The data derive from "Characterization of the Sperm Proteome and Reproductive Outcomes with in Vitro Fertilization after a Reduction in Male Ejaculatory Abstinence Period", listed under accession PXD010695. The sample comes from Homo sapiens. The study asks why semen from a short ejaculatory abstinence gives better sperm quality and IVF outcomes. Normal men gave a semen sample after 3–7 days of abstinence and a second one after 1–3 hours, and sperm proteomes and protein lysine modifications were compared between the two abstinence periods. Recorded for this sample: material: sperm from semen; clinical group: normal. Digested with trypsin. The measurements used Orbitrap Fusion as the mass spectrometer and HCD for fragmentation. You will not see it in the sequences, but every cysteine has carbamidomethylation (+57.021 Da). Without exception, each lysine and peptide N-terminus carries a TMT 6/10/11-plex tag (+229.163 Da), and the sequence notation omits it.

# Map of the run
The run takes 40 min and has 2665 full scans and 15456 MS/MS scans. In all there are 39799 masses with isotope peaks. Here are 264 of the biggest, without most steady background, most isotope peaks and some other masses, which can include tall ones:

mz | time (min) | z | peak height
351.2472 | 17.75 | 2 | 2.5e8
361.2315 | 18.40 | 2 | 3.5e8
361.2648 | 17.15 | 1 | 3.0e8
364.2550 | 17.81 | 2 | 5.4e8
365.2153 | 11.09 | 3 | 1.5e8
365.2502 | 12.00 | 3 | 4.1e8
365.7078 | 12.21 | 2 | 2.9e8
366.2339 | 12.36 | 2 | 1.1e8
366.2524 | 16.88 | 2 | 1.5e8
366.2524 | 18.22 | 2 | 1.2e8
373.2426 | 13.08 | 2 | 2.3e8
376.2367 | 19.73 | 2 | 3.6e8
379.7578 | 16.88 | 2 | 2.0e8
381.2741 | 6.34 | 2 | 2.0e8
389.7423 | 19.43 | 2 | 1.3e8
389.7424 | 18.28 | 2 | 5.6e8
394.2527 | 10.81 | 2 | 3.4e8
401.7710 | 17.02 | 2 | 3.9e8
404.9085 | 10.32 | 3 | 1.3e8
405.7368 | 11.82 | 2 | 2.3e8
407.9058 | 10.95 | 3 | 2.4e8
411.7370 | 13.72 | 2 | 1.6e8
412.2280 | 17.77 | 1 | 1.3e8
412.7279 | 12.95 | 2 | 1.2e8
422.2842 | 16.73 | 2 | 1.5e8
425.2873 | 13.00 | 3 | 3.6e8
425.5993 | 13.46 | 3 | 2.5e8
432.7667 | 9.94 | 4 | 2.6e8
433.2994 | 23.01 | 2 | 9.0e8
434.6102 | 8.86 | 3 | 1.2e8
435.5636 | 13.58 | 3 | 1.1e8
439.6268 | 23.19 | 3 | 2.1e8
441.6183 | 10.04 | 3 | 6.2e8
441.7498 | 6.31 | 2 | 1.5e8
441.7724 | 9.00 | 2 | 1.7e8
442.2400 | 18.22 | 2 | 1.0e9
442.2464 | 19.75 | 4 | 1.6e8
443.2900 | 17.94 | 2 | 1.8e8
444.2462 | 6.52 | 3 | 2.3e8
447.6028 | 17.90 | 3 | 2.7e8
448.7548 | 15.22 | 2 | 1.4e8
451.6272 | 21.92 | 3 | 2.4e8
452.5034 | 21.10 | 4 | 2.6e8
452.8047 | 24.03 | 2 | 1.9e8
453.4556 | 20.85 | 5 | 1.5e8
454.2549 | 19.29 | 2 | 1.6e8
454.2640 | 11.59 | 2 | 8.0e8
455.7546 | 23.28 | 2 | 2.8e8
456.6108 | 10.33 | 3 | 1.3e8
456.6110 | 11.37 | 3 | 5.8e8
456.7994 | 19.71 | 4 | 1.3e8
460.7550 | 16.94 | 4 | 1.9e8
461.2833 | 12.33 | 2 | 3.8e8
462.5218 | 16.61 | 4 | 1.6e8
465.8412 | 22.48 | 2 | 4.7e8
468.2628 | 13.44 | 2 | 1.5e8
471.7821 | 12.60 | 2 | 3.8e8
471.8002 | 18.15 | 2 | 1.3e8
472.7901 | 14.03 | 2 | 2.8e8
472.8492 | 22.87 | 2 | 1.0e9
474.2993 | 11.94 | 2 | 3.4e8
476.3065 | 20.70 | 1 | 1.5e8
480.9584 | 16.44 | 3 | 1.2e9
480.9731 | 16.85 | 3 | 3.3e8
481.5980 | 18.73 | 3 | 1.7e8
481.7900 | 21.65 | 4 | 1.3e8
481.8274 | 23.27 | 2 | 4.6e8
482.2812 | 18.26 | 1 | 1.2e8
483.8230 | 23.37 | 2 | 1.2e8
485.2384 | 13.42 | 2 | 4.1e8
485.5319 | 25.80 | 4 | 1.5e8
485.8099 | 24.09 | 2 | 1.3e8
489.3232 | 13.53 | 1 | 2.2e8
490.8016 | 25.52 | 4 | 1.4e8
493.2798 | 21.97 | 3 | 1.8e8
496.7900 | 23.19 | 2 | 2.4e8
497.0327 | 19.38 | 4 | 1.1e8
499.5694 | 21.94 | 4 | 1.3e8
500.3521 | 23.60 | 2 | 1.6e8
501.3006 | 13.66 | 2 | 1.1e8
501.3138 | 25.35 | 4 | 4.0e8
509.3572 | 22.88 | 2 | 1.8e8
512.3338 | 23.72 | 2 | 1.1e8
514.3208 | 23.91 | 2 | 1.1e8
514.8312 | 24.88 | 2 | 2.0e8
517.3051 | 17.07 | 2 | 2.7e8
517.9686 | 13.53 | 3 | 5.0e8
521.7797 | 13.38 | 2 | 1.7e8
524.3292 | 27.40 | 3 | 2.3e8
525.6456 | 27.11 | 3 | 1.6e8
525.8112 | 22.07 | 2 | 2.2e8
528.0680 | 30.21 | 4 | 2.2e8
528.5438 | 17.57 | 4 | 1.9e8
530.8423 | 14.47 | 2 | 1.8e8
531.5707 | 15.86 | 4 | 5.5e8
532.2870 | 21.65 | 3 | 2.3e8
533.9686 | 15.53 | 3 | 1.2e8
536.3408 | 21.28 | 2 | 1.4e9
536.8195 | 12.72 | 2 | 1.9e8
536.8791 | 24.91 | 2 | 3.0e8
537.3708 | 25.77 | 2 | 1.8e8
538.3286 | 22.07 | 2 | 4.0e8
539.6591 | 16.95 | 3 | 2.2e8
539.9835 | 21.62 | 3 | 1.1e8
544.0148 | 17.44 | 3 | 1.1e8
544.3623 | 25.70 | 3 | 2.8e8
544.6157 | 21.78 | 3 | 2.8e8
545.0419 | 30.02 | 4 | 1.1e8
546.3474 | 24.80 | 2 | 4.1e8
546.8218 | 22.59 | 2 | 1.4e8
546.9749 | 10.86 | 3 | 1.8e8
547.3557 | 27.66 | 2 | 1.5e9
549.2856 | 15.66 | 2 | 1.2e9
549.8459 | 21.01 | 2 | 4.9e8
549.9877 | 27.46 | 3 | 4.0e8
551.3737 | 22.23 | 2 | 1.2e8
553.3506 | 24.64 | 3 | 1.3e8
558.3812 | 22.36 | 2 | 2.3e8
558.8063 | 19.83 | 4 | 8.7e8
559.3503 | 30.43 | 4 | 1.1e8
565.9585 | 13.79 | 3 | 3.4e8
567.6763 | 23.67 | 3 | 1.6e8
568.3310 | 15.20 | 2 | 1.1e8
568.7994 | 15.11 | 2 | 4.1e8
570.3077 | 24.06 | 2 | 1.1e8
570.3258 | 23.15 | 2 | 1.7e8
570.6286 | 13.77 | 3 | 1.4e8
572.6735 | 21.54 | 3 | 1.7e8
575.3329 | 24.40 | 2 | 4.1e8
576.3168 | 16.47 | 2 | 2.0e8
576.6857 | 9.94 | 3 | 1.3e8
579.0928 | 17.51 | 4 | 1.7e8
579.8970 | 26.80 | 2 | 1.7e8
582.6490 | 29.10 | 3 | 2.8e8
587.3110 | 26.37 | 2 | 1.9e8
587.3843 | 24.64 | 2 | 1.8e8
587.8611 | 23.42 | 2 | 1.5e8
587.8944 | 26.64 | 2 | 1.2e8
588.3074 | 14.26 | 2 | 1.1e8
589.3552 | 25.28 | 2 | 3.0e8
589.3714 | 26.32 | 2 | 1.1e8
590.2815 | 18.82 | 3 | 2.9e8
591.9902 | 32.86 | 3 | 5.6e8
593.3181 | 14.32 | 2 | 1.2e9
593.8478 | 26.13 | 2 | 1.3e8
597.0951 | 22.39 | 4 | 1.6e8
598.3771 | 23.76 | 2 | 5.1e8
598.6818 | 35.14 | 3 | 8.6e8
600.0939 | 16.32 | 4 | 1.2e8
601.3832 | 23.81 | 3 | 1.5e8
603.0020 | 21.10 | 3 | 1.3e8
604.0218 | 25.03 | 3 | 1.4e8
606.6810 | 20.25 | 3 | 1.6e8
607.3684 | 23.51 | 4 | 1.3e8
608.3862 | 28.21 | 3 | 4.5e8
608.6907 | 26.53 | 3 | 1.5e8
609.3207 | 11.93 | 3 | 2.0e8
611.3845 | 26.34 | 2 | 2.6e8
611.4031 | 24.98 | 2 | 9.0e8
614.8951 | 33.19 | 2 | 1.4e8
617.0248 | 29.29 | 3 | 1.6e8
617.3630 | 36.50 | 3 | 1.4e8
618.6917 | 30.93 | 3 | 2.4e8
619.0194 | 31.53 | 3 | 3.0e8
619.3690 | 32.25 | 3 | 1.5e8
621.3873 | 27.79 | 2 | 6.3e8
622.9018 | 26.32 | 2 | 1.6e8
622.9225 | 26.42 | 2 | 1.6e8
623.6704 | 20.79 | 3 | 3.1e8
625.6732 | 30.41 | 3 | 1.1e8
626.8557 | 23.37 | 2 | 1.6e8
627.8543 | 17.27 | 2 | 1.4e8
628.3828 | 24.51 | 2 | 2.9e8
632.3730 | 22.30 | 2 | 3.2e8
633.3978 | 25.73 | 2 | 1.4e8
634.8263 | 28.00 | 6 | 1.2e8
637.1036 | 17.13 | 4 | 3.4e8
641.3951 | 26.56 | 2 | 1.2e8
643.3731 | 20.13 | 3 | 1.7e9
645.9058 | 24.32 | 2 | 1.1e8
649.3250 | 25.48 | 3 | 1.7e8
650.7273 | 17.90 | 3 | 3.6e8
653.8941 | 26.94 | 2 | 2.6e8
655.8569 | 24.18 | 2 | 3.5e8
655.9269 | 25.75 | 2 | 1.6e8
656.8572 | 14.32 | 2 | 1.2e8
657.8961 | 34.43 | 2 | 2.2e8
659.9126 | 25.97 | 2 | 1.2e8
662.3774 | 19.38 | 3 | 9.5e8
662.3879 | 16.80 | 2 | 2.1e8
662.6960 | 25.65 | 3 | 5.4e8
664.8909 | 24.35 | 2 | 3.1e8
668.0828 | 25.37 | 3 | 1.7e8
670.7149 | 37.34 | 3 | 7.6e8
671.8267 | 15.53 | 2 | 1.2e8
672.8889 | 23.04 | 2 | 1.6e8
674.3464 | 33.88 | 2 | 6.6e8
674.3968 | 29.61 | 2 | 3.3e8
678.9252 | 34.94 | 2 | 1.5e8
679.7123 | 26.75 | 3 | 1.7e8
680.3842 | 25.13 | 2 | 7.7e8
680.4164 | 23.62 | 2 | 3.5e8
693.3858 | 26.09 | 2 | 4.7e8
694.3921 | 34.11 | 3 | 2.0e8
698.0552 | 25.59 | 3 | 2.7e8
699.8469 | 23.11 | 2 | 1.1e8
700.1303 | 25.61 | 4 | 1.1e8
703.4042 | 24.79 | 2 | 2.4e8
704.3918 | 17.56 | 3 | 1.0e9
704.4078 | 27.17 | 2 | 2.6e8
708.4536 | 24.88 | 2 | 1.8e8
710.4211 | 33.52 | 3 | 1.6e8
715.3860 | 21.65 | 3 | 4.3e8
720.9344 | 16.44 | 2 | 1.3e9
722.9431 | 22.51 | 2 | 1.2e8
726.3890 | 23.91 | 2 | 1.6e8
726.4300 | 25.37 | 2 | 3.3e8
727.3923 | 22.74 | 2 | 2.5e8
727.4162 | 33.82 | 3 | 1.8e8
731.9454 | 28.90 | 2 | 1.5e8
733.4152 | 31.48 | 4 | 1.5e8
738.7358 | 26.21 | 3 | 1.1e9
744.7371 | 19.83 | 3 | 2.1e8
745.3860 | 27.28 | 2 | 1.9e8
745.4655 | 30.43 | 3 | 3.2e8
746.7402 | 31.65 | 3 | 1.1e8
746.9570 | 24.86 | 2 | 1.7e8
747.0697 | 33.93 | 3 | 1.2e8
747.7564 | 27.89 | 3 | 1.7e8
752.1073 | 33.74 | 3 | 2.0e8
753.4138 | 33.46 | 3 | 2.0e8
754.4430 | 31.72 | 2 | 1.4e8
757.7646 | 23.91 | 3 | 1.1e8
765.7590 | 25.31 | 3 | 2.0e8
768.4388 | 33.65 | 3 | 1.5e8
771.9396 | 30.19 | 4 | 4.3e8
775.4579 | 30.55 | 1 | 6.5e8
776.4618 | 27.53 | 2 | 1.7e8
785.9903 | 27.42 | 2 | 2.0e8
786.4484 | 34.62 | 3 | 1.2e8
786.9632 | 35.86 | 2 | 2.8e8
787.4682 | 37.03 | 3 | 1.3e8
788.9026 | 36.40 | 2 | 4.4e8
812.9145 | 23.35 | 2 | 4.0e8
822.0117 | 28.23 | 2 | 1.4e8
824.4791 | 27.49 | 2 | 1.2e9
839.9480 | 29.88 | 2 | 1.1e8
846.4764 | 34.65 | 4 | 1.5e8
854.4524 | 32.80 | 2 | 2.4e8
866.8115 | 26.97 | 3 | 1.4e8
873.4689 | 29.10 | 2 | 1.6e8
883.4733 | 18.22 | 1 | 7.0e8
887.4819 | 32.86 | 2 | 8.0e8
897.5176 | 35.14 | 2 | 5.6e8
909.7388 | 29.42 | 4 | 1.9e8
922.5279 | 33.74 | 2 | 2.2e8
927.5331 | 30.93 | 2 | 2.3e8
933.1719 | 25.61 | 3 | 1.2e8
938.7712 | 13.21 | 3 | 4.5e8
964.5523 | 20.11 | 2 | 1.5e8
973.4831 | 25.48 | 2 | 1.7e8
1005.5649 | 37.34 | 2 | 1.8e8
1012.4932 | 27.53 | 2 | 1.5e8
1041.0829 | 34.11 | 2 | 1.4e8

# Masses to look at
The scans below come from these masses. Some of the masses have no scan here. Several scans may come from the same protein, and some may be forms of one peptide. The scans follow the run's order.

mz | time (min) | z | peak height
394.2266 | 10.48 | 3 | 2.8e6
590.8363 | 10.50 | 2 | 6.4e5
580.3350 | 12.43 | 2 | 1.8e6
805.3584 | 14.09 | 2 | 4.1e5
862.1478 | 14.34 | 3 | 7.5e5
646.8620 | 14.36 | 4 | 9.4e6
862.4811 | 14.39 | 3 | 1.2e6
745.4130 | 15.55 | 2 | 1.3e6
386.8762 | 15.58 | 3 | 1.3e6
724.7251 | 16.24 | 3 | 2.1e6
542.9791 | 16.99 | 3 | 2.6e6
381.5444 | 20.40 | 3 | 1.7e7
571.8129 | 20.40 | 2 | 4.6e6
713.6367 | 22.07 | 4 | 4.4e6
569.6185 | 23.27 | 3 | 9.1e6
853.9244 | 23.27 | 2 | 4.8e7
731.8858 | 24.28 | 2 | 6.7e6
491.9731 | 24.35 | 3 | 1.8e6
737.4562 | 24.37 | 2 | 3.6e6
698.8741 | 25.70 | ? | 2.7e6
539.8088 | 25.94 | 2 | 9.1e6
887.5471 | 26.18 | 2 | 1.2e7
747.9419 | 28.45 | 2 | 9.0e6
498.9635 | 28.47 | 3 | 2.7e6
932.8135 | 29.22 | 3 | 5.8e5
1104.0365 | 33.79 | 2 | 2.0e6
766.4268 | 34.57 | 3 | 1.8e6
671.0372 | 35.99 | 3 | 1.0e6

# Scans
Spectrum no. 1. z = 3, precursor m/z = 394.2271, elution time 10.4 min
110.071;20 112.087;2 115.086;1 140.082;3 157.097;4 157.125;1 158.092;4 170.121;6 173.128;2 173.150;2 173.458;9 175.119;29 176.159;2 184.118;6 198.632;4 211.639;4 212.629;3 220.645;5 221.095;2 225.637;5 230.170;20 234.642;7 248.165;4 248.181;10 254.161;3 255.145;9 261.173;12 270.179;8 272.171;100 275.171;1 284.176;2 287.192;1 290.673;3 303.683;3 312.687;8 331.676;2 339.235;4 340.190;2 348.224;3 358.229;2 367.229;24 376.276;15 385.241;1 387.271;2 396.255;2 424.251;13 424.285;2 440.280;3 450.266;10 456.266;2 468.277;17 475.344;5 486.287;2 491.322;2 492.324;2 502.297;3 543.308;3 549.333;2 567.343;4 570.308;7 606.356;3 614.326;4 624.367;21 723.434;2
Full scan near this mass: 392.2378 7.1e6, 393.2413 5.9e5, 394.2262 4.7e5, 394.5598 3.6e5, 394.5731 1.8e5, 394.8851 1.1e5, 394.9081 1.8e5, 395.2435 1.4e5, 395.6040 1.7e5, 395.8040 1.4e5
Peaks accounted for: 175.12 [y1 +R] | 272.17 [y2 +P] | 614.33 [y6] | 367.23 [b1 +H] | 184.12 [b1++] | 468.28 [b2 +T] | 234.64 [b2++] | 567.34 [b3 +V] | 284.18 [b3++] | 624.37 [b4 +G] | 312.69 [b4++] | 723.43 [b5 +V] | 158.09 [y1-NH3] | 254.16 [y2-H2O] | 255.15 [y2-NH3] | 450.27 [b2-H2O] | 225.64 [b2-H2O++] | 549.33 [b3-H2O] | 275.17 [b3-H2O++] | 606.36 [b4-H2O] | 303.68 [b4-H2O++] | 339.24 [a1] | 440.28 [a2] | 157.10 [int(VG)] | 110.07 [imm. H] | 112.09 [imm. R-NH3] | 230.17 [tag ion]
Top hit: HTVGVADPR, almost certain, 99%
From: Serine/threonine-protein kinase SIK3 (SIK3, Q9Y2K2)

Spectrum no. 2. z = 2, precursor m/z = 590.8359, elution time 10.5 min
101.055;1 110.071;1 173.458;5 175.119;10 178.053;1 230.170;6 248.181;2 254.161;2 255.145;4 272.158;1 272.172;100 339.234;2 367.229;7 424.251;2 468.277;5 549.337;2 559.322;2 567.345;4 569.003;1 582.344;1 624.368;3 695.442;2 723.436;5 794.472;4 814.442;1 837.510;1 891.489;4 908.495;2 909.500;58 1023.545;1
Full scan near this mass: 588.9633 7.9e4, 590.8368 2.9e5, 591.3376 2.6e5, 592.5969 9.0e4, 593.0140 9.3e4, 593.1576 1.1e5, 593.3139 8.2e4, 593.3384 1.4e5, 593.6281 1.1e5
The same neutral mass as scan 1, at another charge and at about the same time. Shared peaks include that scan's b1, b2, b3, b4, b5, y1 and y2.
Peaks accounted for: 175.12 [y1 +R] | 272.17 [y2 +P] | 814.44 [y8] | 367.23 [b1 +H] | 468.28 [b2 +T] | 567.35 [b3 +V] | 624.37 [b4 +G] | 723.44 [b5 +V] | 794.47 [b6 +A] | 909.50 [b7 +D] | 254.16 [y2-H2O] | 255.15 [y2-NH3] | 549.34 [b3-H2O] | 891.49 [b7-H2O] | 339.23 [a1] | 695.44 [a5] | 110.07 [imm. H] | 230.17 [tag ion]
Top hit: HTVGVADPR, almost certain, 99%
From: Serine/threonine-protein kinase SIK3 (SIK3, Q9Y2K2)

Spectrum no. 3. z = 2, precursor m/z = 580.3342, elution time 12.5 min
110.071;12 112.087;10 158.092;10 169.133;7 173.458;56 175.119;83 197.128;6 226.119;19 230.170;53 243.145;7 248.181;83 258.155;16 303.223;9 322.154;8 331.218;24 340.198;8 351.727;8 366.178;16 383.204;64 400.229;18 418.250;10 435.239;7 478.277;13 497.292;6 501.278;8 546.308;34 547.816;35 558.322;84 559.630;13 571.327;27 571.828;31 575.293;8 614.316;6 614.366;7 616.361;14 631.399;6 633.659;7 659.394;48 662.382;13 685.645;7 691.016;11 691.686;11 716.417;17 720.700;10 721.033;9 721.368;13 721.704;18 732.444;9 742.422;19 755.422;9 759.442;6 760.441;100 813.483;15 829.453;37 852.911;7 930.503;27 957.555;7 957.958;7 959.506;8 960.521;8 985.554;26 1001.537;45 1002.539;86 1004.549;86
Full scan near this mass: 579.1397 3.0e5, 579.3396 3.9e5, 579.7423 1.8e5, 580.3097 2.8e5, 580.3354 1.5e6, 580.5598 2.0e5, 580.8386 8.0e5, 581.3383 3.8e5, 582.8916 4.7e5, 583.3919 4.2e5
Peaks accounted for: 175.12 [y1 +R] | 400.23 [y3 +PQ] | 501.28 [y4 +T] | 614.37 [y5 +L] | 742.42 [y6 +Q] | 829.45 [y7 +S] | 331.22 [b1 +T] | 418.25 [b2 +S] | 546.31 [b3 +Q] | 659.39 [b4 +L] | 760.44 [b5 +T] | 985.55 [b7 +PQ] | 158.09 [y1-NH3] | 383.20 [y3-NH3] | 303.22 [a1] | 631.40 [a4] | 732.44 [a5] | 957.56 [a7] | 571.33 [precursor-H2O++] | 571.83 [precursor-NH3++] | 112.09 [imm. R-NH3] | 230.17 [tag ion]
Top hit: TSQLTPQR, almost certain, 99%
From: Intraflagellar transport protein 46 homolog (IFT46, Q9NQC8)

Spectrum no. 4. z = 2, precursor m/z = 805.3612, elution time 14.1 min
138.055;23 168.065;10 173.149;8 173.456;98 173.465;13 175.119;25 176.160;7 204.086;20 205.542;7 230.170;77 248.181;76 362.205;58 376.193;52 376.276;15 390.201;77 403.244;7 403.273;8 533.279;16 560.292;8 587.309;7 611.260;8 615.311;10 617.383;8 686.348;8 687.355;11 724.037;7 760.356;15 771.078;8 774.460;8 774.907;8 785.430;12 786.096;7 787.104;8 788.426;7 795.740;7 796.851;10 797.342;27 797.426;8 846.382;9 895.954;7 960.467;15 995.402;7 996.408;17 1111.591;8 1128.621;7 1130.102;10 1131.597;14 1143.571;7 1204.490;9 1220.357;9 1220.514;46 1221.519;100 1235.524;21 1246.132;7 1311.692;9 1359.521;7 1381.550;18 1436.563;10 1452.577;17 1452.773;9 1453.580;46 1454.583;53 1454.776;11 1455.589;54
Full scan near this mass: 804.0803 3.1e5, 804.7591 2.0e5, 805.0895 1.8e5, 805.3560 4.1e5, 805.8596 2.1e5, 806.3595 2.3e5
Peaks accounted for: 175.12 [y1 +R] | 376.19 [y3 +NS] | 995.40 [y8] | 1220.51 [y10 +PQ] | 390.20 [b1 +C] | 615.31 [b3 +PQ] | 686.35 [b4 +A] | 846.38 [b5 +C] | 362.21 [a1] | 796.85 [precursor-NH3++] | 230.17 [tag ion]
Top hit: CPQACICDNSR, almost certain, 99%
From: Chondroadherin-like protein (CHADL, Q6NUI6)

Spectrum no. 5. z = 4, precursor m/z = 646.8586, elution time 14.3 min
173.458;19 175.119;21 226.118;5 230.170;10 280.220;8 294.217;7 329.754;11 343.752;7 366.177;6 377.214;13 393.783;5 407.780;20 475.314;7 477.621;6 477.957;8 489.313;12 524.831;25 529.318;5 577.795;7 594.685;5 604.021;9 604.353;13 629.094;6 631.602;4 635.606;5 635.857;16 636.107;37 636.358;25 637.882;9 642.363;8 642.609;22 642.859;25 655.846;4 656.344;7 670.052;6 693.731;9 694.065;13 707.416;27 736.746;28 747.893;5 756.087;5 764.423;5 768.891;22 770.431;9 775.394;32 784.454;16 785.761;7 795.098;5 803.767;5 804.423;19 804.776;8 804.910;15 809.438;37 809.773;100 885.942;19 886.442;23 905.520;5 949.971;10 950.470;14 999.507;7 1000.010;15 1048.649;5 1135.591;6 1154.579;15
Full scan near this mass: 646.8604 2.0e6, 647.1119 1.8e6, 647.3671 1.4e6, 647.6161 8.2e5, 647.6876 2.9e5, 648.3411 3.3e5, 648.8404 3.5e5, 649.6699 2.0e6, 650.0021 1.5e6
Peaks accounted for: 175.12 [y1 +R] | 377.21 [y3 +TT] | 775.39 [y7] | 1154.58 [y11] | 577.80 [y11++] | 655.85 [y12++ +R] | 768.89 [y14++ +PE] | 885.94 [y16++ +YA] | 949.97 [y17++ +Q] | 999.51 [y18++ +V] | 294.22 [b1++ +K] | 343.75 [b2++ +V] | 407.78 [b3++ +Q] | 489.31 [b4++ +Y] | 1048.65 [b5 +A] | 524.83 [b5++] | 637.88 [b7++ +PE] | 477.62 [b8+++ +R] | 905.52 [b12++] | 604.02 [b12+++] | 670.05 [b14+++ +PT] | 693.73 [b15+++ +A] | 736.75 [b16+++ +E] | 770.43 [b17+++ +T] | 707.42 [b8-NH3++] | 784.45 [b10-NH3++] | 642.36 [precursor-H2O++++] | 642.61 [precursor-NH3++++] | 226.12 [int(PQ)] | 230.17 [tag ion] | 477.96 [b8+++ M+1] | 604.35 [b12+++ M+1] | 642.86 [precursor-NH3++++ M+1] | 656.34 [y12++ M+1] | 694.07 [b15+++ M+1] | 886.44 [y16++ M+1] | 950.47 [y17++ M+1] | 1000.01 [y18++ M+1]
Top hit: KVQYAPERPGPQPTAETTR, highly likely, 90%
From: Beta-arrestin-1 (ARRB1, P49407)

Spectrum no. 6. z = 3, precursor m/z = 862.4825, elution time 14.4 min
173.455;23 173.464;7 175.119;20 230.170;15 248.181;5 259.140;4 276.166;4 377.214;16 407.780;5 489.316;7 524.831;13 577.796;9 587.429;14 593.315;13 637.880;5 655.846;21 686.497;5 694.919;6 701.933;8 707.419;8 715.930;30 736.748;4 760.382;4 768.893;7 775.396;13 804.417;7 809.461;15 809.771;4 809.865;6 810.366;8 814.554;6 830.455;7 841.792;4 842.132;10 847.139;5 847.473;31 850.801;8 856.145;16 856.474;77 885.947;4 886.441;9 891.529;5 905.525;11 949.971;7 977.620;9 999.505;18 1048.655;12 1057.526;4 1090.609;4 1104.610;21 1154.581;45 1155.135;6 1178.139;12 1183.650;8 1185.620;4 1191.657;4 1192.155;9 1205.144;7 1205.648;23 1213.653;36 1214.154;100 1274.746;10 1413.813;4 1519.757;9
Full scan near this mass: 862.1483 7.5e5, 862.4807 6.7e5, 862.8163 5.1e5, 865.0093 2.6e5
Peaks accounted for: 175.12 [y1 +R] | 276.17 [y2 +T] | 377.21 [y3 +T] | 775.40 [y7] | 1057.53 [y10 +GPQ] | 1154.58 [y11 +P] | 577.80 [y11++] | 655.85 [y12++ +R] | 768.89 [y14++ +PE] | 804.42 [y15++ +A] | 885.95 [y16++ +Y] | 949.97 [y17++ +Q] | 999.51 [y18++ +V] | 587.43 [b1 +K] | 686.50 [b2 +V] | 814.55 [b3 +Q] | 407.78 [b3++] | 977.62 [b4 +Y] | 489.32 [b4++] | 1048.66 [b5 +A] | 524.83 [b5++] | 1274.75 [b7 +PE] | 637.88 [b7++] | 715.93 [b8++ +R] | 905.53 [b12++] | 1104.61 [b16++] | 1155.14 [b17++ +T] | 259.14 [y2-NH3] | 1519.76 [y14-NH3] | 760.38 [y14-NH3++] | 1413.81 [b8-NH3] | 707.42 [b8-NH3++] | 856.15 [precursor-H2O+++] | 856.47 [precursor-NH3+++] | 230.17 [tag ion] | 886.44 [y16++ M+1]
Top hit: KVQYAPERPGPQPTAETTR selected as M+1, almost certain, 99%
From: Beta-arrestin-1 (ARRB1, P49407)

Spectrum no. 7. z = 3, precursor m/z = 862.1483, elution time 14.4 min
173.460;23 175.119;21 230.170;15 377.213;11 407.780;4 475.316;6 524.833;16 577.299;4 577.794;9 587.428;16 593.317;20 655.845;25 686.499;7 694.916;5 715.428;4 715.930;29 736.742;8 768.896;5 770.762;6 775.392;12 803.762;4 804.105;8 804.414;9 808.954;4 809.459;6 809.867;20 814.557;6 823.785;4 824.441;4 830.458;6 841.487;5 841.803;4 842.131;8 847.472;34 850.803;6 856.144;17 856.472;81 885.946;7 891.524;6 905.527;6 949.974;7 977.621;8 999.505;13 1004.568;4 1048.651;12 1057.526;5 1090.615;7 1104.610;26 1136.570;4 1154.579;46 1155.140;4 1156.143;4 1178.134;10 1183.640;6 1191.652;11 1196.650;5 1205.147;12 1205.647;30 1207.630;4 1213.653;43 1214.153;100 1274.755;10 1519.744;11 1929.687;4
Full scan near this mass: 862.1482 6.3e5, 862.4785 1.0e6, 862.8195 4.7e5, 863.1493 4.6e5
Same neutral mass as scan 5, at another charge and at about the same time. The peaks in common include that scan's y7, y11, y11++, y12++, y14++, y16++, y17++ and y18++.
Peaks accounted for: 175.12 [y1 +R] | 377.21 [y3 +TT] | 577.30 [y5 +AE] | 775.39 [y7 +PT] | 1057.53 [y10 +GPQ] | 1154.58 [y11 +P] | 577.79 [y11++] | 655.85 [y12++ +R] | 768.90 [y14++ +PE] | 804.41 [y15++ +A] | 885.95 [y16++ +Y] | 949.97 [y17++ +Q] | 999.51 [y18++ +V] | 587.43 [b1 +K] | 686.50 [b2 +V] | 814.56 [b3 +Q] | 407.78 [b3++] | 977.62 [b4 +Y] | 1048.65 [b5 +A] | 524.83 [b5++] | 1274.76 [b7 +PE] | 715.93 [b8++ +R] | 841.49 [b11++ +PGP] | 905.53 [b12++ +Q] | 1004.57 [b14++ +PT] | 1104.61 [b16++ +AE] | 1155.14 [b17++ +T] | 1205.65 [b18++ +T] | 1136.57 [y11-H2O] | 1519.74 [y14-NH3] | 1196.65 [b18-H2O++] | 856.14 [precursor-H2O+++] | 856.47 [precursor-NH3+++] | 230.17 [tag ion]
Top hit: KVQYAPERPGPQPTAETTR, almost certain, 99%
From: Beta-arrestin-1 (ARRB1, P49407)

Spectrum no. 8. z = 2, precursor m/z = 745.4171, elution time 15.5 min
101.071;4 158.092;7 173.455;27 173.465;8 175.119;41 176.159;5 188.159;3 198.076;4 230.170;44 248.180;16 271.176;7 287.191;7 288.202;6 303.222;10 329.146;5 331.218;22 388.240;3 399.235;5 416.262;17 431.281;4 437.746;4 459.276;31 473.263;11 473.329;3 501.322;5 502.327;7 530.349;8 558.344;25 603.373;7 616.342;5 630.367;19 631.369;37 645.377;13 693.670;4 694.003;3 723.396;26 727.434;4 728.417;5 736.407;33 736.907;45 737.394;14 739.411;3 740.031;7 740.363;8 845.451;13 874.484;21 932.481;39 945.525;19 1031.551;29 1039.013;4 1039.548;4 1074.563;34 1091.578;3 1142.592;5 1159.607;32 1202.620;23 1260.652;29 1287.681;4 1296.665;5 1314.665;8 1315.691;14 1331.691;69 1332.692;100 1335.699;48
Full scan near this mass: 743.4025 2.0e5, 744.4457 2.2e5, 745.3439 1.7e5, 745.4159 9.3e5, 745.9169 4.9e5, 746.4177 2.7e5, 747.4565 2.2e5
Peaks accounted for: 175.12 [y1 +R] | 288.20 [y2 +L] | 416.26 [y3 +Q] | 616.34 [y5 +AE] | 845.45 [y7 +TQ] | 932.48 [y8 +S] | 1031.55 [y9 +V] | 1159.61 [y10 +Q] | 331.22 [b1 +T] | 459.28 [b2 +Q] | 558.34 [b3 +V] | 645.38 [b4 +S] | 874.48 [b6 +TQ] | 945.53 [b7 +A] | 1074.56 [b8 +E] | 1202.62 [b9 +Q] | 158.09 [y1-NH3] | 271.18 [y2-NH3] | 399.24 [y3-NH3] | 728.42 [b5-H2O] | 303.22 [a1] | 431.28 [a2] | 530.35 [a3] | 736.41 [precursor-H2O++] | 329.15 [int(QAE)] | 101.07 [imm. Q] | 230.17 [tag ion] | 736.91 [precursor-H2O++ M+1]
Top hit: TQVSTQAEQLR, highly likely, 90%
From: Apolipoprotein A-IV (APOA4, P06727)

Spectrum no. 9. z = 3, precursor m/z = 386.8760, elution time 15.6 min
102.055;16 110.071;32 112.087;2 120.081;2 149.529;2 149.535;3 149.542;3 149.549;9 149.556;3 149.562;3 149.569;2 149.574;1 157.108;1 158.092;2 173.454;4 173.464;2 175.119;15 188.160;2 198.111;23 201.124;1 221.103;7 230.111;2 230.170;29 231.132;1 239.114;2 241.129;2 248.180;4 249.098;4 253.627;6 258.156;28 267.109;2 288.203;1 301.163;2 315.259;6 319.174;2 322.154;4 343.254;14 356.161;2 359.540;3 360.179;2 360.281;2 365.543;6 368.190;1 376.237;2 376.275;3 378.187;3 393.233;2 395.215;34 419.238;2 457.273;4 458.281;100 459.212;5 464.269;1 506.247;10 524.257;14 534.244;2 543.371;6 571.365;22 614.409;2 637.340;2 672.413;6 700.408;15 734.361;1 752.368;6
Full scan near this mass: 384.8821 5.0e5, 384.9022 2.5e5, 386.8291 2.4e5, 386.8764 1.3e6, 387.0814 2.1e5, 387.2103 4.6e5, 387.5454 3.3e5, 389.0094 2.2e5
Peaks accounted for: 175.12 [y1 +R] | 322.15 [y2 +M[Oxidation]] | 459.21 [y3 +H] | 230.11 [y3++] | 343.25 [b1 +I] | 458.28 [b2 +D] | 571.37 [b3 +L] | 700.41 [b4 +E] | 419.24 [b5++ +H] | 157.11 [y1-H2O] | 158.09 [y1-NH3] | 258.16 [y2-CH4SO] | 395.22 [y3-CH4SO] | 198.11 [y3-CH4SO++] | 524.26 [y4-CH4SO] | 637.34 [y5-CH4SO] | 752.37 [y6-CH4SO] | 315.26 [a1] | 543.37 [a3] | 672.41 [a4] | 365.54 [precursor-CH4SO+++] | 239.11 [int(EH-CO)] | 249.10 [int(EH-H2O)] | 267.11 [int(EH)] | 102.06 [imm. E] | 110.07 [imm. H] | 112.09 [imm. R-NH3] | 230.17 [tag ion]
Top hit: IDLEHM[Oxidation]R, almost certain, 99%
From: Ras-related protein Rab-28 (RAB28, P51157)

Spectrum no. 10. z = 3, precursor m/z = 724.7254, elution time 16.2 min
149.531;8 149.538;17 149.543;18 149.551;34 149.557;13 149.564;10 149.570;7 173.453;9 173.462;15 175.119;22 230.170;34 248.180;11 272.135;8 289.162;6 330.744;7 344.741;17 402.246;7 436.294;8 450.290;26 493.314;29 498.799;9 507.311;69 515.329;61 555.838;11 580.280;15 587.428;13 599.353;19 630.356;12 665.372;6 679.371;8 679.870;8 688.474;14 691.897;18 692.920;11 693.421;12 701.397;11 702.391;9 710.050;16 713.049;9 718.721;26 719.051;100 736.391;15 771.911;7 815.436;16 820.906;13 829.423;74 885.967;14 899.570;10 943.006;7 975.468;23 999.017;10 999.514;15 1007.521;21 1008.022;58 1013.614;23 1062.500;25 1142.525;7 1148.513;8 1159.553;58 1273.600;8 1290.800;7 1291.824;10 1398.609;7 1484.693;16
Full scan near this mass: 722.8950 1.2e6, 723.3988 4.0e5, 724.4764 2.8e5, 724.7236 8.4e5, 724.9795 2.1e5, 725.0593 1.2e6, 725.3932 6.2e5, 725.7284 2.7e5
Peaks accounted for: 175.12 [y1 +R] | 289.16 [y2 +N] | 402.25 [y3 +I] | 515.33 [y4 +L] | 630.36 [y5 +D] | 701.40 [y6 +A] | 815.44 [y7 +N] | 975.47 [y8 +C] | 1062.50 [y9 +S] | 1159.55 [y10 +P] | 580.28 [y10++] | 1273.60 [y11 +N] | 1484.69 [y13 +PN] | 587.43 [b1 +K] | 688.47 [b2 +T] | 344.74 [b2++] | 899.57 [b4 +PN] | 450.29 [b4++] | 1013.61 [b5 +N] | 507.31 [b5++] | 555.84 [b6++ +P] | 599.35 [b7++ +S] | 679.37 [b8++ +C] | 736.39 [b9++ +N] | 771.91 [b10++ +A] | 829.42 [b11++ +D] | 885.97 [b12++ +L] | 272.14 [y2-NH3] | 1142.53 [y10-NH3] | 498.80 [b5-NH3++] | 820.91 [b11-NH3++] | 718.72 [precursor-H2O+++] | 719.05 [precursor-NH3+++] | 230.17 [tag ion] | 679.87 [b8++ M+1]
Top hit: KTPNNPSCNADLINR, almost certain, 99%
From: Voltage-dependent calcium channel subunit alpha-2/delta-1 (CACNA2D1, P54289)

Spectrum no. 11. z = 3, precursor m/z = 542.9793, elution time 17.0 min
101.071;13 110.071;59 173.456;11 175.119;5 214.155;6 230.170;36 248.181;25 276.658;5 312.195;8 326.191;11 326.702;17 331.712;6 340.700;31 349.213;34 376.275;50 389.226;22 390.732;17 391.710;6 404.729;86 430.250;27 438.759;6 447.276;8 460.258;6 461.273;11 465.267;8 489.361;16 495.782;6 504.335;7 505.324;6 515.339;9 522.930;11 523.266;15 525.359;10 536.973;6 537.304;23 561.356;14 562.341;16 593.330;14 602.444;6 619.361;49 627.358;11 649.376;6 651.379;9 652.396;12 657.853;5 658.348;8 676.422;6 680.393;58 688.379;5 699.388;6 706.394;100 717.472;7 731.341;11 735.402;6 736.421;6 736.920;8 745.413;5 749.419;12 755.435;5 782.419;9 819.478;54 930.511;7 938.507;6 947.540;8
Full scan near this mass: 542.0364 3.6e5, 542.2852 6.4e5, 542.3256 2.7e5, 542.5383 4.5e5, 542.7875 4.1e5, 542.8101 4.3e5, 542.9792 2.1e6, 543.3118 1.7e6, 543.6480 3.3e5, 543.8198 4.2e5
Peaks accounted for: 376.28 [y1 +K] | 505.32 [y2 +E] | 562.34 [y3 +G] | 619.36 [y4 +G] | 706.39 [y5 +S] | 819.48 [y6 +L] | 947.54 [y7 +Q] | 430.25 [b2 +AE] | 680.39 [b4 +LH] | 340.70 [b4++] | 404.73 [b5++ +Q] | 461.27 [b6++ +L] | 688.38 [y5-H2O] | 930.51 [y7-NH3] | 465.27 [y7-H2O++] | 495.78 [b7-H2O++] | 515.34 [a3] | 652.40 [a4] | 536.97 [precursor-H2O+++] | 537.30 [precursor-NH3+++] | 101.07 [imm. Q] | 110.07 [imm. H] | 230.17 [tag ion]
Top hit: AELHQLSGGEK, almost certain, 99%
From: Broad substrate specificity ATP-binding cassette transporter ABCG2 (ABCG2, Q9UNQ0)

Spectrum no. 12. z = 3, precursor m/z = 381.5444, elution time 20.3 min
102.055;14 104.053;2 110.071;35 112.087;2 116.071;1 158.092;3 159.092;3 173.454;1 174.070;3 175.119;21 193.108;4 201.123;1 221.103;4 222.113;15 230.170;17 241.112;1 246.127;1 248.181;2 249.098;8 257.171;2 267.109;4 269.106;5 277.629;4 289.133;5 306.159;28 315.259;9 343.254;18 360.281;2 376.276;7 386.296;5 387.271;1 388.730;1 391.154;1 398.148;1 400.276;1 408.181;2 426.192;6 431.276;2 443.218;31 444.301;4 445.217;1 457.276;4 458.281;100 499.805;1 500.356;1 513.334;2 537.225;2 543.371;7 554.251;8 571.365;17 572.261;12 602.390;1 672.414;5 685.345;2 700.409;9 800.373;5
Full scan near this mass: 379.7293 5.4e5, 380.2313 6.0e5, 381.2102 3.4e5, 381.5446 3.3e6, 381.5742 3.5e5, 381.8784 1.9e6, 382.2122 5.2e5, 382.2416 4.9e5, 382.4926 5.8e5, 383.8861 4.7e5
Against scan 9, the neutral mass is about 15.99 Da lighter. Shared peaks include that scan's b1, b2, b3, b4 and y1. Shifted by that mass, divided by the ion's charge: that scan's y2 to 306.16, y3 to 443.22, y3++ to 222.11.
Peaks accounted for: 175.12 [y1 +R] | 306.16 [y2 +M] | 443.22 [y3 +H] | 222.11 [y3++] | 572.26 [y4 +E] | 685.35 [y5 +L] | 800.37 [y6 +D] | 343.25 [b1 +I] | 458.28 [b2 +D] | 571.37 [b3 +L] | 700.41 [b4 +E] | 158.09 [y1-NH3] | 289.13 [y2-NH3] | 426.19 [y3-NH3] | 554.25 [y4-H2O] | 277.63 [y4-H2O++] | 315.26 [a1] | 543.37 [a3] | 672.41 [a4] | 241.11 [int(HM-CO)] | 249.10 [int(EH-H2O)] | 267.11 [int(EH)] | 269.11 [int(HM)] | 398.15 [int(EHM)] | 102.06 [imm. E] | 104.05 [imm. M] | 110.07 [imm. H] | 112.09 [imm. R-NH3] | 230.17 [tag ion]
Top hit: IDLEHMR, almost certain, 99%
From: Ras-related protein Rab-28 (RAB28, P51157)

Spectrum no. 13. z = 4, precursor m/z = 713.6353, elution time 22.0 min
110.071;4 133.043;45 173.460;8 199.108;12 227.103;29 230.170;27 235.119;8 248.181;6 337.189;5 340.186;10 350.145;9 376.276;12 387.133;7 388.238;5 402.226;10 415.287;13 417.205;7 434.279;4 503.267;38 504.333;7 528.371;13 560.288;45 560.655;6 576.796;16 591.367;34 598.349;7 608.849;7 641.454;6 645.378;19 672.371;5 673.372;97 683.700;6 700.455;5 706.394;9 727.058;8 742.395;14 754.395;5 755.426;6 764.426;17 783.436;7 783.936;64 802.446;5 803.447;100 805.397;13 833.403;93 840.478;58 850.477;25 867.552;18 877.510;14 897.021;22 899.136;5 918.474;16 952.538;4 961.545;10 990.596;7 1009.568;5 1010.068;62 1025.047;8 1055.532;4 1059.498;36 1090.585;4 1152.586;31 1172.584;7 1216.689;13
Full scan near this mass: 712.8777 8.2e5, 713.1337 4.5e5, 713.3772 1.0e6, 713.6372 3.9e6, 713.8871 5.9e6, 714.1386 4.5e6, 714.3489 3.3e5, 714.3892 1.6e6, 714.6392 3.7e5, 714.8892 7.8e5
Peaks accounted for: 376.28 [y1 +K] | 504.33 [y2 +Q] | 591.37 [y3 +S] | 706.39 [y4 +D] | 803.45 [y5 +P] | 402.23 [y5++] | 918.47 [y6 +D] | 1055.53 [y7 +H] | 1152.59 [y8 +P] | 576.80 [y8++] | 755.43 [y9++ +K] | 783.94 [y10++ +G] | 840.48 [y11++ +L] | 560.66 [y11+++] | 897.02 [y12++ +I] | 598.35 [y12+++] | 961.55 [y13++ +E] | 1010.07 [y14++ +P] | 727.06 [y15+++ +C] | 388.24 [b2 +AS] | 503.27 [b3 +N[Deamidated]] | 560.29 [b4 +G] | 673.37 [b5 +L] | 833.40 [b6 +C] | 1059.50 [b8 +PE] | 1172.58 [b9 +I] | 850.48 [b12++ +LGK] | 1025.05 [b15++ +PHD] | 683.70 [b15+++] | 754.40 [b17+++ +PD] | 952.54 [y13-H2O++] | 645.38 [a5] | 199.11 [int(PE-CO)] | 227.10 [int(PE)] | 235.12 [int(PH)] | 340.19 [int(PEI)] | 350.15 [int(PHD)] | 387.13 [int(CPE)] | 415.29 [int(GK)] | 528.37 [int(LGK)] | 641.45 [int(ILGK)] | 867.55 [int(PEILGK)] | 110.07 [imm. H] | 133.04 [imm. C(cam)] | 230.17 [tag ion]
Top hit: ASN[Deamidated]GLCPEILGKPHDPDSQK, almost certain, 99%
From: Protein Flattop (CFAP126, Q5VTH2)

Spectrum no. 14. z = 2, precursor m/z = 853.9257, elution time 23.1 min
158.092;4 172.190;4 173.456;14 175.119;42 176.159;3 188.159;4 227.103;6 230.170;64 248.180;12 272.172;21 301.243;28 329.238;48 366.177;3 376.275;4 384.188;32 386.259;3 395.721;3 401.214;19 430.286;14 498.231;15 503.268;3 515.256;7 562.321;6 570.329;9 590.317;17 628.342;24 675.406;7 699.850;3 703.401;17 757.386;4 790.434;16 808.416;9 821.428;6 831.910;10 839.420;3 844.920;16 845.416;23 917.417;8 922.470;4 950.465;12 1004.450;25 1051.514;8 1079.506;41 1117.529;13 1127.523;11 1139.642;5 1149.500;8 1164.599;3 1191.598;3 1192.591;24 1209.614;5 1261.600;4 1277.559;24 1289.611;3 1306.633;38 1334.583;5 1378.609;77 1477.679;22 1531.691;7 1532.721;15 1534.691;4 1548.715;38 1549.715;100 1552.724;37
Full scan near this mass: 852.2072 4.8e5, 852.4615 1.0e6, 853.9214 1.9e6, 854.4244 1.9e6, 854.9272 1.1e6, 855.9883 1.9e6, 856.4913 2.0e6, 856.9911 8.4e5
Peaks accounted for: 175.12 [y1 +R] | 401.21 [y3 +PE] | 515.26 [y4 +N] | 628.34 [y5 +L] | 757.39 [y6 +E] | 917.42 [y7 +C] | 1004.45 [y8 +S] | 1117.53 [y9 +L] | 1277.56 [y10 +C] | 1378.61 [y11 +T] | 329.24 [b1 +V] | 430.29 [b2 +T] | 590.32 [b3 +C] | 703.40 [b4 +L] | 790.43 [b5 +S] | 950.47 [b6 +C] | 1079.51 [b7 +E] | 1192.59 [b8 +L] | 1306.63 [b9 +N] | 1532.72 [b11 +PE] | 158.09 [y1-NH3] | 384.19 [y3-NH3] | 498.23 [y4-NH3] | 1289.61 [b9-NH3] | 301.24 [a1] | 562.32 [a3] | 675.41 [a4] | 922.47 [a6] | 1051.51 [a7] | 1164.60 [a8] | 844.92 [precursor-H2O++] | 845.42 [precursor-NH3++] | 227.10 [int(PE)] | 230.17 [tag ion]
Top hit: VTCLSCELNPER, almost certain, 99%
From: Dipeptidyl peptidase 4 (DPP4, P27487)

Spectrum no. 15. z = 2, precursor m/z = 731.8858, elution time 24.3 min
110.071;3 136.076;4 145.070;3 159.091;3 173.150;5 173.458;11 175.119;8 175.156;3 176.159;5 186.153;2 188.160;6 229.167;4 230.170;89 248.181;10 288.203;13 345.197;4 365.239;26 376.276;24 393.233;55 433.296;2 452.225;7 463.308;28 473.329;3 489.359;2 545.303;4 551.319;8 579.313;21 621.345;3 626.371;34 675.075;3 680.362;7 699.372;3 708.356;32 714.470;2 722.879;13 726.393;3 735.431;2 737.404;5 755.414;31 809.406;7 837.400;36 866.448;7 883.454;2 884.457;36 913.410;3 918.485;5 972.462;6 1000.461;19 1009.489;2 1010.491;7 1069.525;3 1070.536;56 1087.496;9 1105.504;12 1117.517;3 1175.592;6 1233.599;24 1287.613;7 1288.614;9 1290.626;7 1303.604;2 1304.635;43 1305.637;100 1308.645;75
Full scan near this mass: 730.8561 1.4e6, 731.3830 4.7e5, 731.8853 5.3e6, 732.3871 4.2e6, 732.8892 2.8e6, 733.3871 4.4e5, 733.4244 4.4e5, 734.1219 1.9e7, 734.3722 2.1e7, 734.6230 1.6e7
Peaks accounted for: 376.28 [y1 +K] | 463.31 [y2 +S] | 626.37 [y3 +Y] | 755.41 [y4 +E] | 884.46 [y5 +E] | 1070.54 [y6 +W] | 393.23 [b1 +Y] | 579.31 [b2 +W] | 708.36 [b3 +E] | 837.40 [b4 +E] | 1000.46 [b5 +Y] | 1087.50 [b6 +S] | 737.40 [y4-H2O] | 866.45 [y5-H2O] | 365.24 [a1] | 551.32 [a2] | 680.36 [a3] | 809.41 [a4] | 972.46 [a5] | 722.88 [precursor-H2O++] | 136.08 [imm. Y] | 159.09 [imm. W] | 230.17 [tag ion]
Top hit: YWEEYSK, almost certain, 99%
From: Cullin-2 (CUL2, Q13617)

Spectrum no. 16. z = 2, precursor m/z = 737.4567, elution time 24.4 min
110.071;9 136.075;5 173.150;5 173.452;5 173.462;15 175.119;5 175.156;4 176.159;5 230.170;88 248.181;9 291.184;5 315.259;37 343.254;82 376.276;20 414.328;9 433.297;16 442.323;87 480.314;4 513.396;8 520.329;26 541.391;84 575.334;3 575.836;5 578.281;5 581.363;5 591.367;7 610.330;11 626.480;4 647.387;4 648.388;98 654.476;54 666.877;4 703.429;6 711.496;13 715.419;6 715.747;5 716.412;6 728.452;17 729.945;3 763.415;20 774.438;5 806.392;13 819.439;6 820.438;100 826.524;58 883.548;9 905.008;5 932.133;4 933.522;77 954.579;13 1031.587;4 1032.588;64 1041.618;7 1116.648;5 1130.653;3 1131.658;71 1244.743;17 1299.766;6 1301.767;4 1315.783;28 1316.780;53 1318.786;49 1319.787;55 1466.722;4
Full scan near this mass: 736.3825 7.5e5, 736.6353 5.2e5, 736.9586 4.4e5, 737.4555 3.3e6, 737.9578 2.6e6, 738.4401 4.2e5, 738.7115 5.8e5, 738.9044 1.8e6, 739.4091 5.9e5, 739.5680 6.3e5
Peaks accounted for: 376.28 [y1 +K] | 433.30 [y2 +G] | 520.33 [y3 +S] | 591.37 [y4 +A] | 648.39 [y5 +G] | 763.42 [y6 +D] | 820.44 [y7 +G] | 933.52 [y8 +L] | 1032.59 [y9 +V] | 1131.66 [y10 +V] | 343.25 [b1 +I] | 442.32 [b2 +V] | 541.39 [b3 +V] | 654.48 [b4 +L] | 711.50 [b5 +G] | 826.52 [b6 +D] | 883.55 [b7 +G] | 954.58 [b8 +A] | 1041.62 [b9 +S] | 315.26 [a1] | 414.33 [a2] | 513.40 [a3] | 626.48 [a4] | 728.45 [precursor-H2O++] | 230.17 [tag ion]
Top hit: IVVLGDGASGK, almost certain, 99%
From: Ras-related protein Rab-28 (RAB28, P51157)

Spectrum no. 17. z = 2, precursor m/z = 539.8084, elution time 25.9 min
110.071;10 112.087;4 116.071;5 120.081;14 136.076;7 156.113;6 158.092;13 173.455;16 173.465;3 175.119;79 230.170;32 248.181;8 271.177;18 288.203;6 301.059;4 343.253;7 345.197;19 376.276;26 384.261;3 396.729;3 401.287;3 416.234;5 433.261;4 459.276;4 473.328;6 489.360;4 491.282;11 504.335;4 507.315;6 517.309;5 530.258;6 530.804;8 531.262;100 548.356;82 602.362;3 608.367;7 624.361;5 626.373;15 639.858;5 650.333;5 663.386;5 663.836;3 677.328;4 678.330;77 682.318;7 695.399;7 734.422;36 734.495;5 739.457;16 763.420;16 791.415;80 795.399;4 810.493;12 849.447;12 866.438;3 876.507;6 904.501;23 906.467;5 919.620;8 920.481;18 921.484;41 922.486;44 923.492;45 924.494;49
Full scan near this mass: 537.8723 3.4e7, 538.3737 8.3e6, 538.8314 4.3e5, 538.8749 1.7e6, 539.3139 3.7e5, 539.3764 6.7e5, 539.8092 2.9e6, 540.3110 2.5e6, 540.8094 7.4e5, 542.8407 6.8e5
Peaks accounted for: 175.12 [y1 +R] | 288.20 [y2 +L] | 401.29 [y3 +L] | 548.36 [y4 +F] | 663.39 [y5 +D] | 734.42 [y6 +A] | 345.20 [b1 +D] | 416.23 [b2 +A] | 531.26 [b3 +D] | 678.33 [b4 +F] | 791.42 [b5 +L] | 904.50 [b6 +L] | 158.09 [y1-NH3] | 271.18 [y2-NH3] | 384.26 [y3-NH3] | 650.33 [a4] | 763.42 [a5] | 876.51 [a6] | 530.80 [precursor-H2O++] | 112.09 [imm. R-NH3] | 120.08 [imm. F] | 230.17 [tag ion]
Top hit: DADFLLR, almost certain, 99%
From: Calpain-11 (CAPN11, Q9UMQ6)

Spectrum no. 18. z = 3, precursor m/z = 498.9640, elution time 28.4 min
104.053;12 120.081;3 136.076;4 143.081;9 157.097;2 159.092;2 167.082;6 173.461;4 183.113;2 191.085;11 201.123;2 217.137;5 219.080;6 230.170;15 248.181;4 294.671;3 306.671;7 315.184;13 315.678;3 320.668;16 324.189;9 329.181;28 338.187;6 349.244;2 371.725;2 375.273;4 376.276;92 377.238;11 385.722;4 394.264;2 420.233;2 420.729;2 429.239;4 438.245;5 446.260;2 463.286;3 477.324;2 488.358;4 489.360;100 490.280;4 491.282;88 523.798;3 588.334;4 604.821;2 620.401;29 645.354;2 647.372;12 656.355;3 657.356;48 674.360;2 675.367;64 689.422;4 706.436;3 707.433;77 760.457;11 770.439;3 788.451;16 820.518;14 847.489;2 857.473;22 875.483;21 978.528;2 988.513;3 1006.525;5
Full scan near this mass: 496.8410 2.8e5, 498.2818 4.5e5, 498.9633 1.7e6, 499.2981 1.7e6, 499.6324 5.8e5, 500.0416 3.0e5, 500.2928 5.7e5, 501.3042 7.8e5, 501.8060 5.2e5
Peaks accounted for: 376.28 [y1 +K] | 489.36 [y2 +I] | 620.40 [y3 +M] | 707.43 [y4 +S] | 820.52 [y5 +I] | 377.24 [b1 +F] | 491.28 [b2 +N] | 588.33 [b3 +P] | 675.37 [b4 +S] | 788.45 [b5 +I] | 875.48 [b6 +S] | 1006.53 [b7 +M] | 689.42 [y4-H2O] | 657.36 [b4-H2O] | 770.44 [b5-H2O] | 857.47 [b6-H2O] | 988.51 [b7-H2O] | 349.24 [a1] | 463.29 [a2] | 647.37 [a4] | 760.46 [a5] | 847.49 [a6] | 978.53 [a7] | 183.11 [int(SI-H2O)] | 191.09 [int(SM-CO)] | 201.12 [int(SI)] | 219.08 [int(SM)] | 104.05 [imm. M] | 120.08 [imm. F] | 230.17 [tag ion]
Top hit: FNPSISMIK, almost certain, 99%
From: Cullin-2 (CUL2, Q13617)

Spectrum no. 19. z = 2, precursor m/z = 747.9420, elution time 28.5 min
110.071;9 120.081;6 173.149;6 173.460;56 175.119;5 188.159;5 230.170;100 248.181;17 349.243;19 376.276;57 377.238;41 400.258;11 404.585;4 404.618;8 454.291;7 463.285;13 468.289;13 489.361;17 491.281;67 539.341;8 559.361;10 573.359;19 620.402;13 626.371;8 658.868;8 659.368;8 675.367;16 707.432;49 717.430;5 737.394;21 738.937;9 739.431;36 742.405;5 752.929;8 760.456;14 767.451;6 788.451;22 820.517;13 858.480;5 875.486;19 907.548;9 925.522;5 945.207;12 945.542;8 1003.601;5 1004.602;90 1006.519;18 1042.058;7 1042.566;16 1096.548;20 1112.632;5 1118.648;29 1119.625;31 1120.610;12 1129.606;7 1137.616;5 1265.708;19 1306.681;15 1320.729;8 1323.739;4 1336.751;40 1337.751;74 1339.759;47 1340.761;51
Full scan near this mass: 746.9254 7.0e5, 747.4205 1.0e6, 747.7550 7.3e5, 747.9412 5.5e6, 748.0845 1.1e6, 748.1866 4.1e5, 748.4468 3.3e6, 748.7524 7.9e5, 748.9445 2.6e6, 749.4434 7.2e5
Same neutral mass as scan 18, at another charge and at about the same time. Shared peaks include scan 18's b5, b6, b7, y1, y2, y3, y4 and y5.
Peaks accounted for: 376.28 [y1 +K] | 489.36 [y2 +I] | 620.40 [y3 +M] | 707.43 [y4 +S] | 820.52 [y5 +I] | 907.55 [y6 +S] | 1004.60 [y7 +P] | 1118.65 [y8 +N] | 377.24 [b1 +F] | 491.28 [b2 +N] | 675.37 [b4 +PS] | 788.45 [b5 +I] | 875.49 [b6 +S] | 1006.52 [b7 +M] | 349.24 [a1] | 463.29 [a2] | 760.46 [a5] | 738.94 [precursor-H2O++] | 739.43 [precursor-NH3++] | 120.08 [imm. F] | 230.17 [tag ion]
Top hit: FNPSISMIK, almost certain, 99%
From: Cullin-2 (CUL2, Q13617)

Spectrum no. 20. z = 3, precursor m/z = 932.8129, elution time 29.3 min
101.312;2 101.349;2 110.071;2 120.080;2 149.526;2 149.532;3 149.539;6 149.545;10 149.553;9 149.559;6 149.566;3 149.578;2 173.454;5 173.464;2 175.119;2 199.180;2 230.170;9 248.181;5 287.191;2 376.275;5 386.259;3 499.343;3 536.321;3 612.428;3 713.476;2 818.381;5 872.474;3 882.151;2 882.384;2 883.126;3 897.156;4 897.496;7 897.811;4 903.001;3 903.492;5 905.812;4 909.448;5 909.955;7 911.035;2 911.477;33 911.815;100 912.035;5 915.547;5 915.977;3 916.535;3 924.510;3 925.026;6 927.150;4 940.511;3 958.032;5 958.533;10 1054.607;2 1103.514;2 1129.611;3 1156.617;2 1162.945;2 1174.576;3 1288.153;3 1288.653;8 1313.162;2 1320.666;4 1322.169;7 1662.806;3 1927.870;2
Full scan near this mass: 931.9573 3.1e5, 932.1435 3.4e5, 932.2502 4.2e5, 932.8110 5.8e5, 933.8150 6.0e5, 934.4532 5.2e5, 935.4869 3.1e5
Peaks accounted for: 175.12 [y1 +R] | 882.38 [y7] | 287.19 [b1 +G] | 386.26 [b2 +V] | 499.34 [b3 +I] | 612.43 [b4 +L] | 713.48 [b5 +T] | 536.32 [b8++ +SDR] | 958.03 [b17++] | 1129.61 [b20++ +LTE] | 818.38 [y7-CH4SO] | 1103.51 [y10-CH4SO] | 1054.61 [b8-NH3] | 911.48 [precursor-CH4SO+++] | 120.08 [imm. F] | 230.17 [tag ion] | 911.82 [precursor-CH4SO+++ M+1] | 958.53 [b17++ M+1]
Top hit: GVILTSDRPGVFSAGLDLTEM[Oxidation]CGR, highly likely, 90%
From: Enoyl-CoA delta isomerase 1, mitochondrial (ECI1, P42126)

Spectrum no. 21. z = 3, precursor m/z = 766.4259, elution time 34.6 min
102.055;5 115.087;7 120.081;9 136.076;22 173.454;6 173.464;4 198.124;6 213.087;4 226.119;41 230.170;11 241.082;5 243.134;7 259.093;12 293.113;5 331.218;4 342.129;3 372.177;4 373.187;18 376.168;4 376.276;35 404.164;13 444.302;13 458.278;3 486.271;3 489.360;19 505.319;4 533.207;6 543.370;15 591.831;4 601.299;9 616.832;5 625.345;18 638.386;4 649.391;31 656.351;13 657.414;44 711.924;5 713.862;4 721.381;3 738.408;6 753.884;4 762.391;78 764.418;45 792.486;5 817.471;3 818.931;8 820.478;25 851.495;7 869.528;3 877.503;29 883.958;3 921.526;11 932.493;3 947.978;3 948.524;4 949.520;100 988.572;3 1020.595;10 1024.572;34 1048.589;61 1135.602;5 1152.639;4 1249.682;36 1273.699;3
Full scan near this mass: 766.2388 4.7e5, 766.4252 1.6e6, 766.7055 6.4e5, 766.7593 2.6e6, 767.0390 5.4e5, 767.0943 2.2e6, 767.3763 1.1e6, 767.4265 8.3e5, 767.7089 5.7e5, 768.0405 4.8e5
Peaks accounted for: 376.28 [y1 +K] | 489.36 [y2 +L] | 649.39 [y3 +C] | 764.42 [y4 +D] | 877.50 [y5 +L] | 1024.57 [y6 +F] | 1152.64 [y7 +Q] | 1249.68 [y8 +P] | 625.35 [y8++] | 656.35 [y14+++] | 331.22 [b1 +T] | 444.30 [b2 +L] | 543.37 [b3 +V] | 657.41 [b4 +N] | 820.48 [b5 +Y] | 949.52 [b6 +E] | 1048.59 [b7 +V] | 1273.70 [b9 +PQ] | 1135.60 [y7-NH3] | 616.83 [y8-NH3++] | 932.49 [b6-NH3] | 792.49 [a5] | 921.53 [a6] | 1020.60 [a7] | 198.12 [int(PQ-CO)] | 226.12 [int(PQ)] | 293.11 [int(YE)] | 373.19 [int(PQF)] | 486.27 [int(PQFL)] | 601.30 [int(PQFLD)] | 102.06 [imm. E] | 120.08 [imm. F] | 136.08 [imm. Y] | 230.17 [tag ion]
Top hit: TLVNYEVPQFLDCLK, almost certain, 99%
From: Piwi-like protein 1 (PIWIL1, Q96J94)

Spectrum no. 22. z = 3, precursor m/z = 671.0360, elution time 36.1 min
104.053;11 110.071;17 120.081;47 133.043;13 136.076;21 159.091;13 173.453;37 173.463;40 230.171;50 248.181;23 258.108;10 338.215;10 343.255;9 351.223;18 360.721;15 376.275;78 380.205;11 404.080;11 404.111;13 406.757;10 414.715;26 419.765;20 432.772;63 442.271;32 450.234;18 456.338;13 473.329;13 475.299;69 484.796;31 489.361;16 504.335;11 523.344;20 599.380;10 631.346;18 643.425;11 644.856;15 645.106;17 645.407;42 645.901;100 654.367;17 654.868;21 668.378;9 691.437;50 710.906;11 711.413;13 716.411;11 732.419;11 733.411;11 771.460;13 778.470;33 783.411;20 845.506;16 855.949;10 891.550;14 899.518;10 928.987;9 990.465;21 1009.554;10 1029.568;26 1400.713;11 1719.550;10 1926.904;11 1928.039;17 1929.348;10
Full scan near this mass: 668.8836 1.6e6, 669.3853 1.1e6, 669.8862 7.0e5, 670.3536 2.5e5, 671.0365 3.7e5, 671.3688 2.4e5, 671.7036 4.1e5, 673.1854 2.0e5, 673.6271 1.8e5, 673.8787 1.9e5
Peaks accounted for: no assignments
Top hit: unidentified

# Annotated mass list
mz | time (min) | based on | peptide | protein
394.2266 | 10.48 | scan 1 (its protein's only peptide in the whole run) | HTVGVADPR | SIK3 (rests on one peptide)
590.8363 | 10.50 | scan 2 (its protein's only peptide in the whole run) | HTVGVADPR | SIK3 (rests on one peptide)
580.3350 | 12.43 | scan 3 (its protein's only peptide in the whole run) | TSQLTPQR | IFT46 (rests on one peptide)
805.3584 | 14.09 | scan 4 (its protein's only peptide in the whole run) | CPQACICDNSR | CHADL (rests on one peptide)
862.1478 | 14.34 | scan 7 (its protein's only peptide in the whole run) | KVQYAPERPGPQPTAETTR | ARRB1 (rests on one peptide)
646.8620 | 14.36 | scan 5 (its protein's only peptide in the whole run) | KVQYAPERPGPQPTAETTR | ARRB1 (rests on one peptide)
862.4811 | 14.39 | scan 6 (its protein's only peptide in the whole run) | KVQYAPERPGPQPTAETTR selected as M+1 | ARRB1 (rests on one peptide)
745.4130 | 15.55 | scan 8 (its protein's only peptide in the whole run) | TQVSTQAEQLR | APOA4 (rests on one peptide)
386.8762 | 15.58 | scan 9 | IDLEHM[Oxidation]R | RAB28
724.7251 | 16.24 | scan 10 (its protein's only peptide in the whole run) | KTPNNPSCNADLINR | CACNA2D1 (rests on one peptide)
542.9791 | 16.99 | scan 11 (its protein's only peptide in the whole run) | AELHQLSGGEK | ABCG2 (rests on one peptide)
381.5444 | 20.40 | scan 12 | IDLEHMR | RAB28
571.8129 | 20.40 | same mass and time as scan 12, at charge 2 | IDLEHMR | RAB28
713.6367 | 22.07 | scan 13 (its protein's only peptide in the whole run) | ASN[Deamidated]GLCPEILGKPHDPDSQK | CFAP126 (rests on one peptide)
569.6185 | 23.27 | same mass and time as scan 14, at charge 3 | VTCLSCELNPER | DPP4
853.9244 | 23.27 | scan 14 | VTCLSCELNPER | DPP4
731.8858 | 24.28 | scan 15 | YWEEYSK | CUL2
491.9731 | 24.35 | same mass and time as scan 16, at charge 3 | IVVLGDGASGK | RAB28
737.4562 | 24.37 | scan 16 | IVVLGDGASGK | RAB28
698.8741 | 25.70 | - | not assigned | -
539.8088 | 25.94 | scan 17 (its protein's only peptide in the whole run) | DADFLLR | CAPN11 (rests on one peptide)
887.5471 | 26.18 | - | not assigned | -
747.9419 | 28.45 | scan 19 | FNPSISMIK | CUL2
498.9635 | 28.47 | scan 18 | FNPSISMIK | CUL2
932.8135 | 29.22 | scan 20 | GVILTSDRPGVFSAGLDLTEM[Oxidation]CGR | ECI1
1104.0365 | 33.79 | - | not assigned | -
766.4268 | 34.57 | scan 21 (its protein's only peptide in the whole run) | TLVNYEVPQFLDCLK | PIWIL1 (rests on one peptide)
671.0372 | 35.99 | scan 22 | not assigned | -

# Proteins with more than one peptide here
- Scans 9, 12 and 16: 2 peptides of Ras-related protein Rab-28 (RAB28, P51157). These scans cover residues 15-25 and 131-137 of its 221 residues.
- Scans 15, 18 and 19: 2 peptides of Cullin-2 (CUL2, Q13617). These scans cover residues 90-96 and 711-719 of its 745 residues.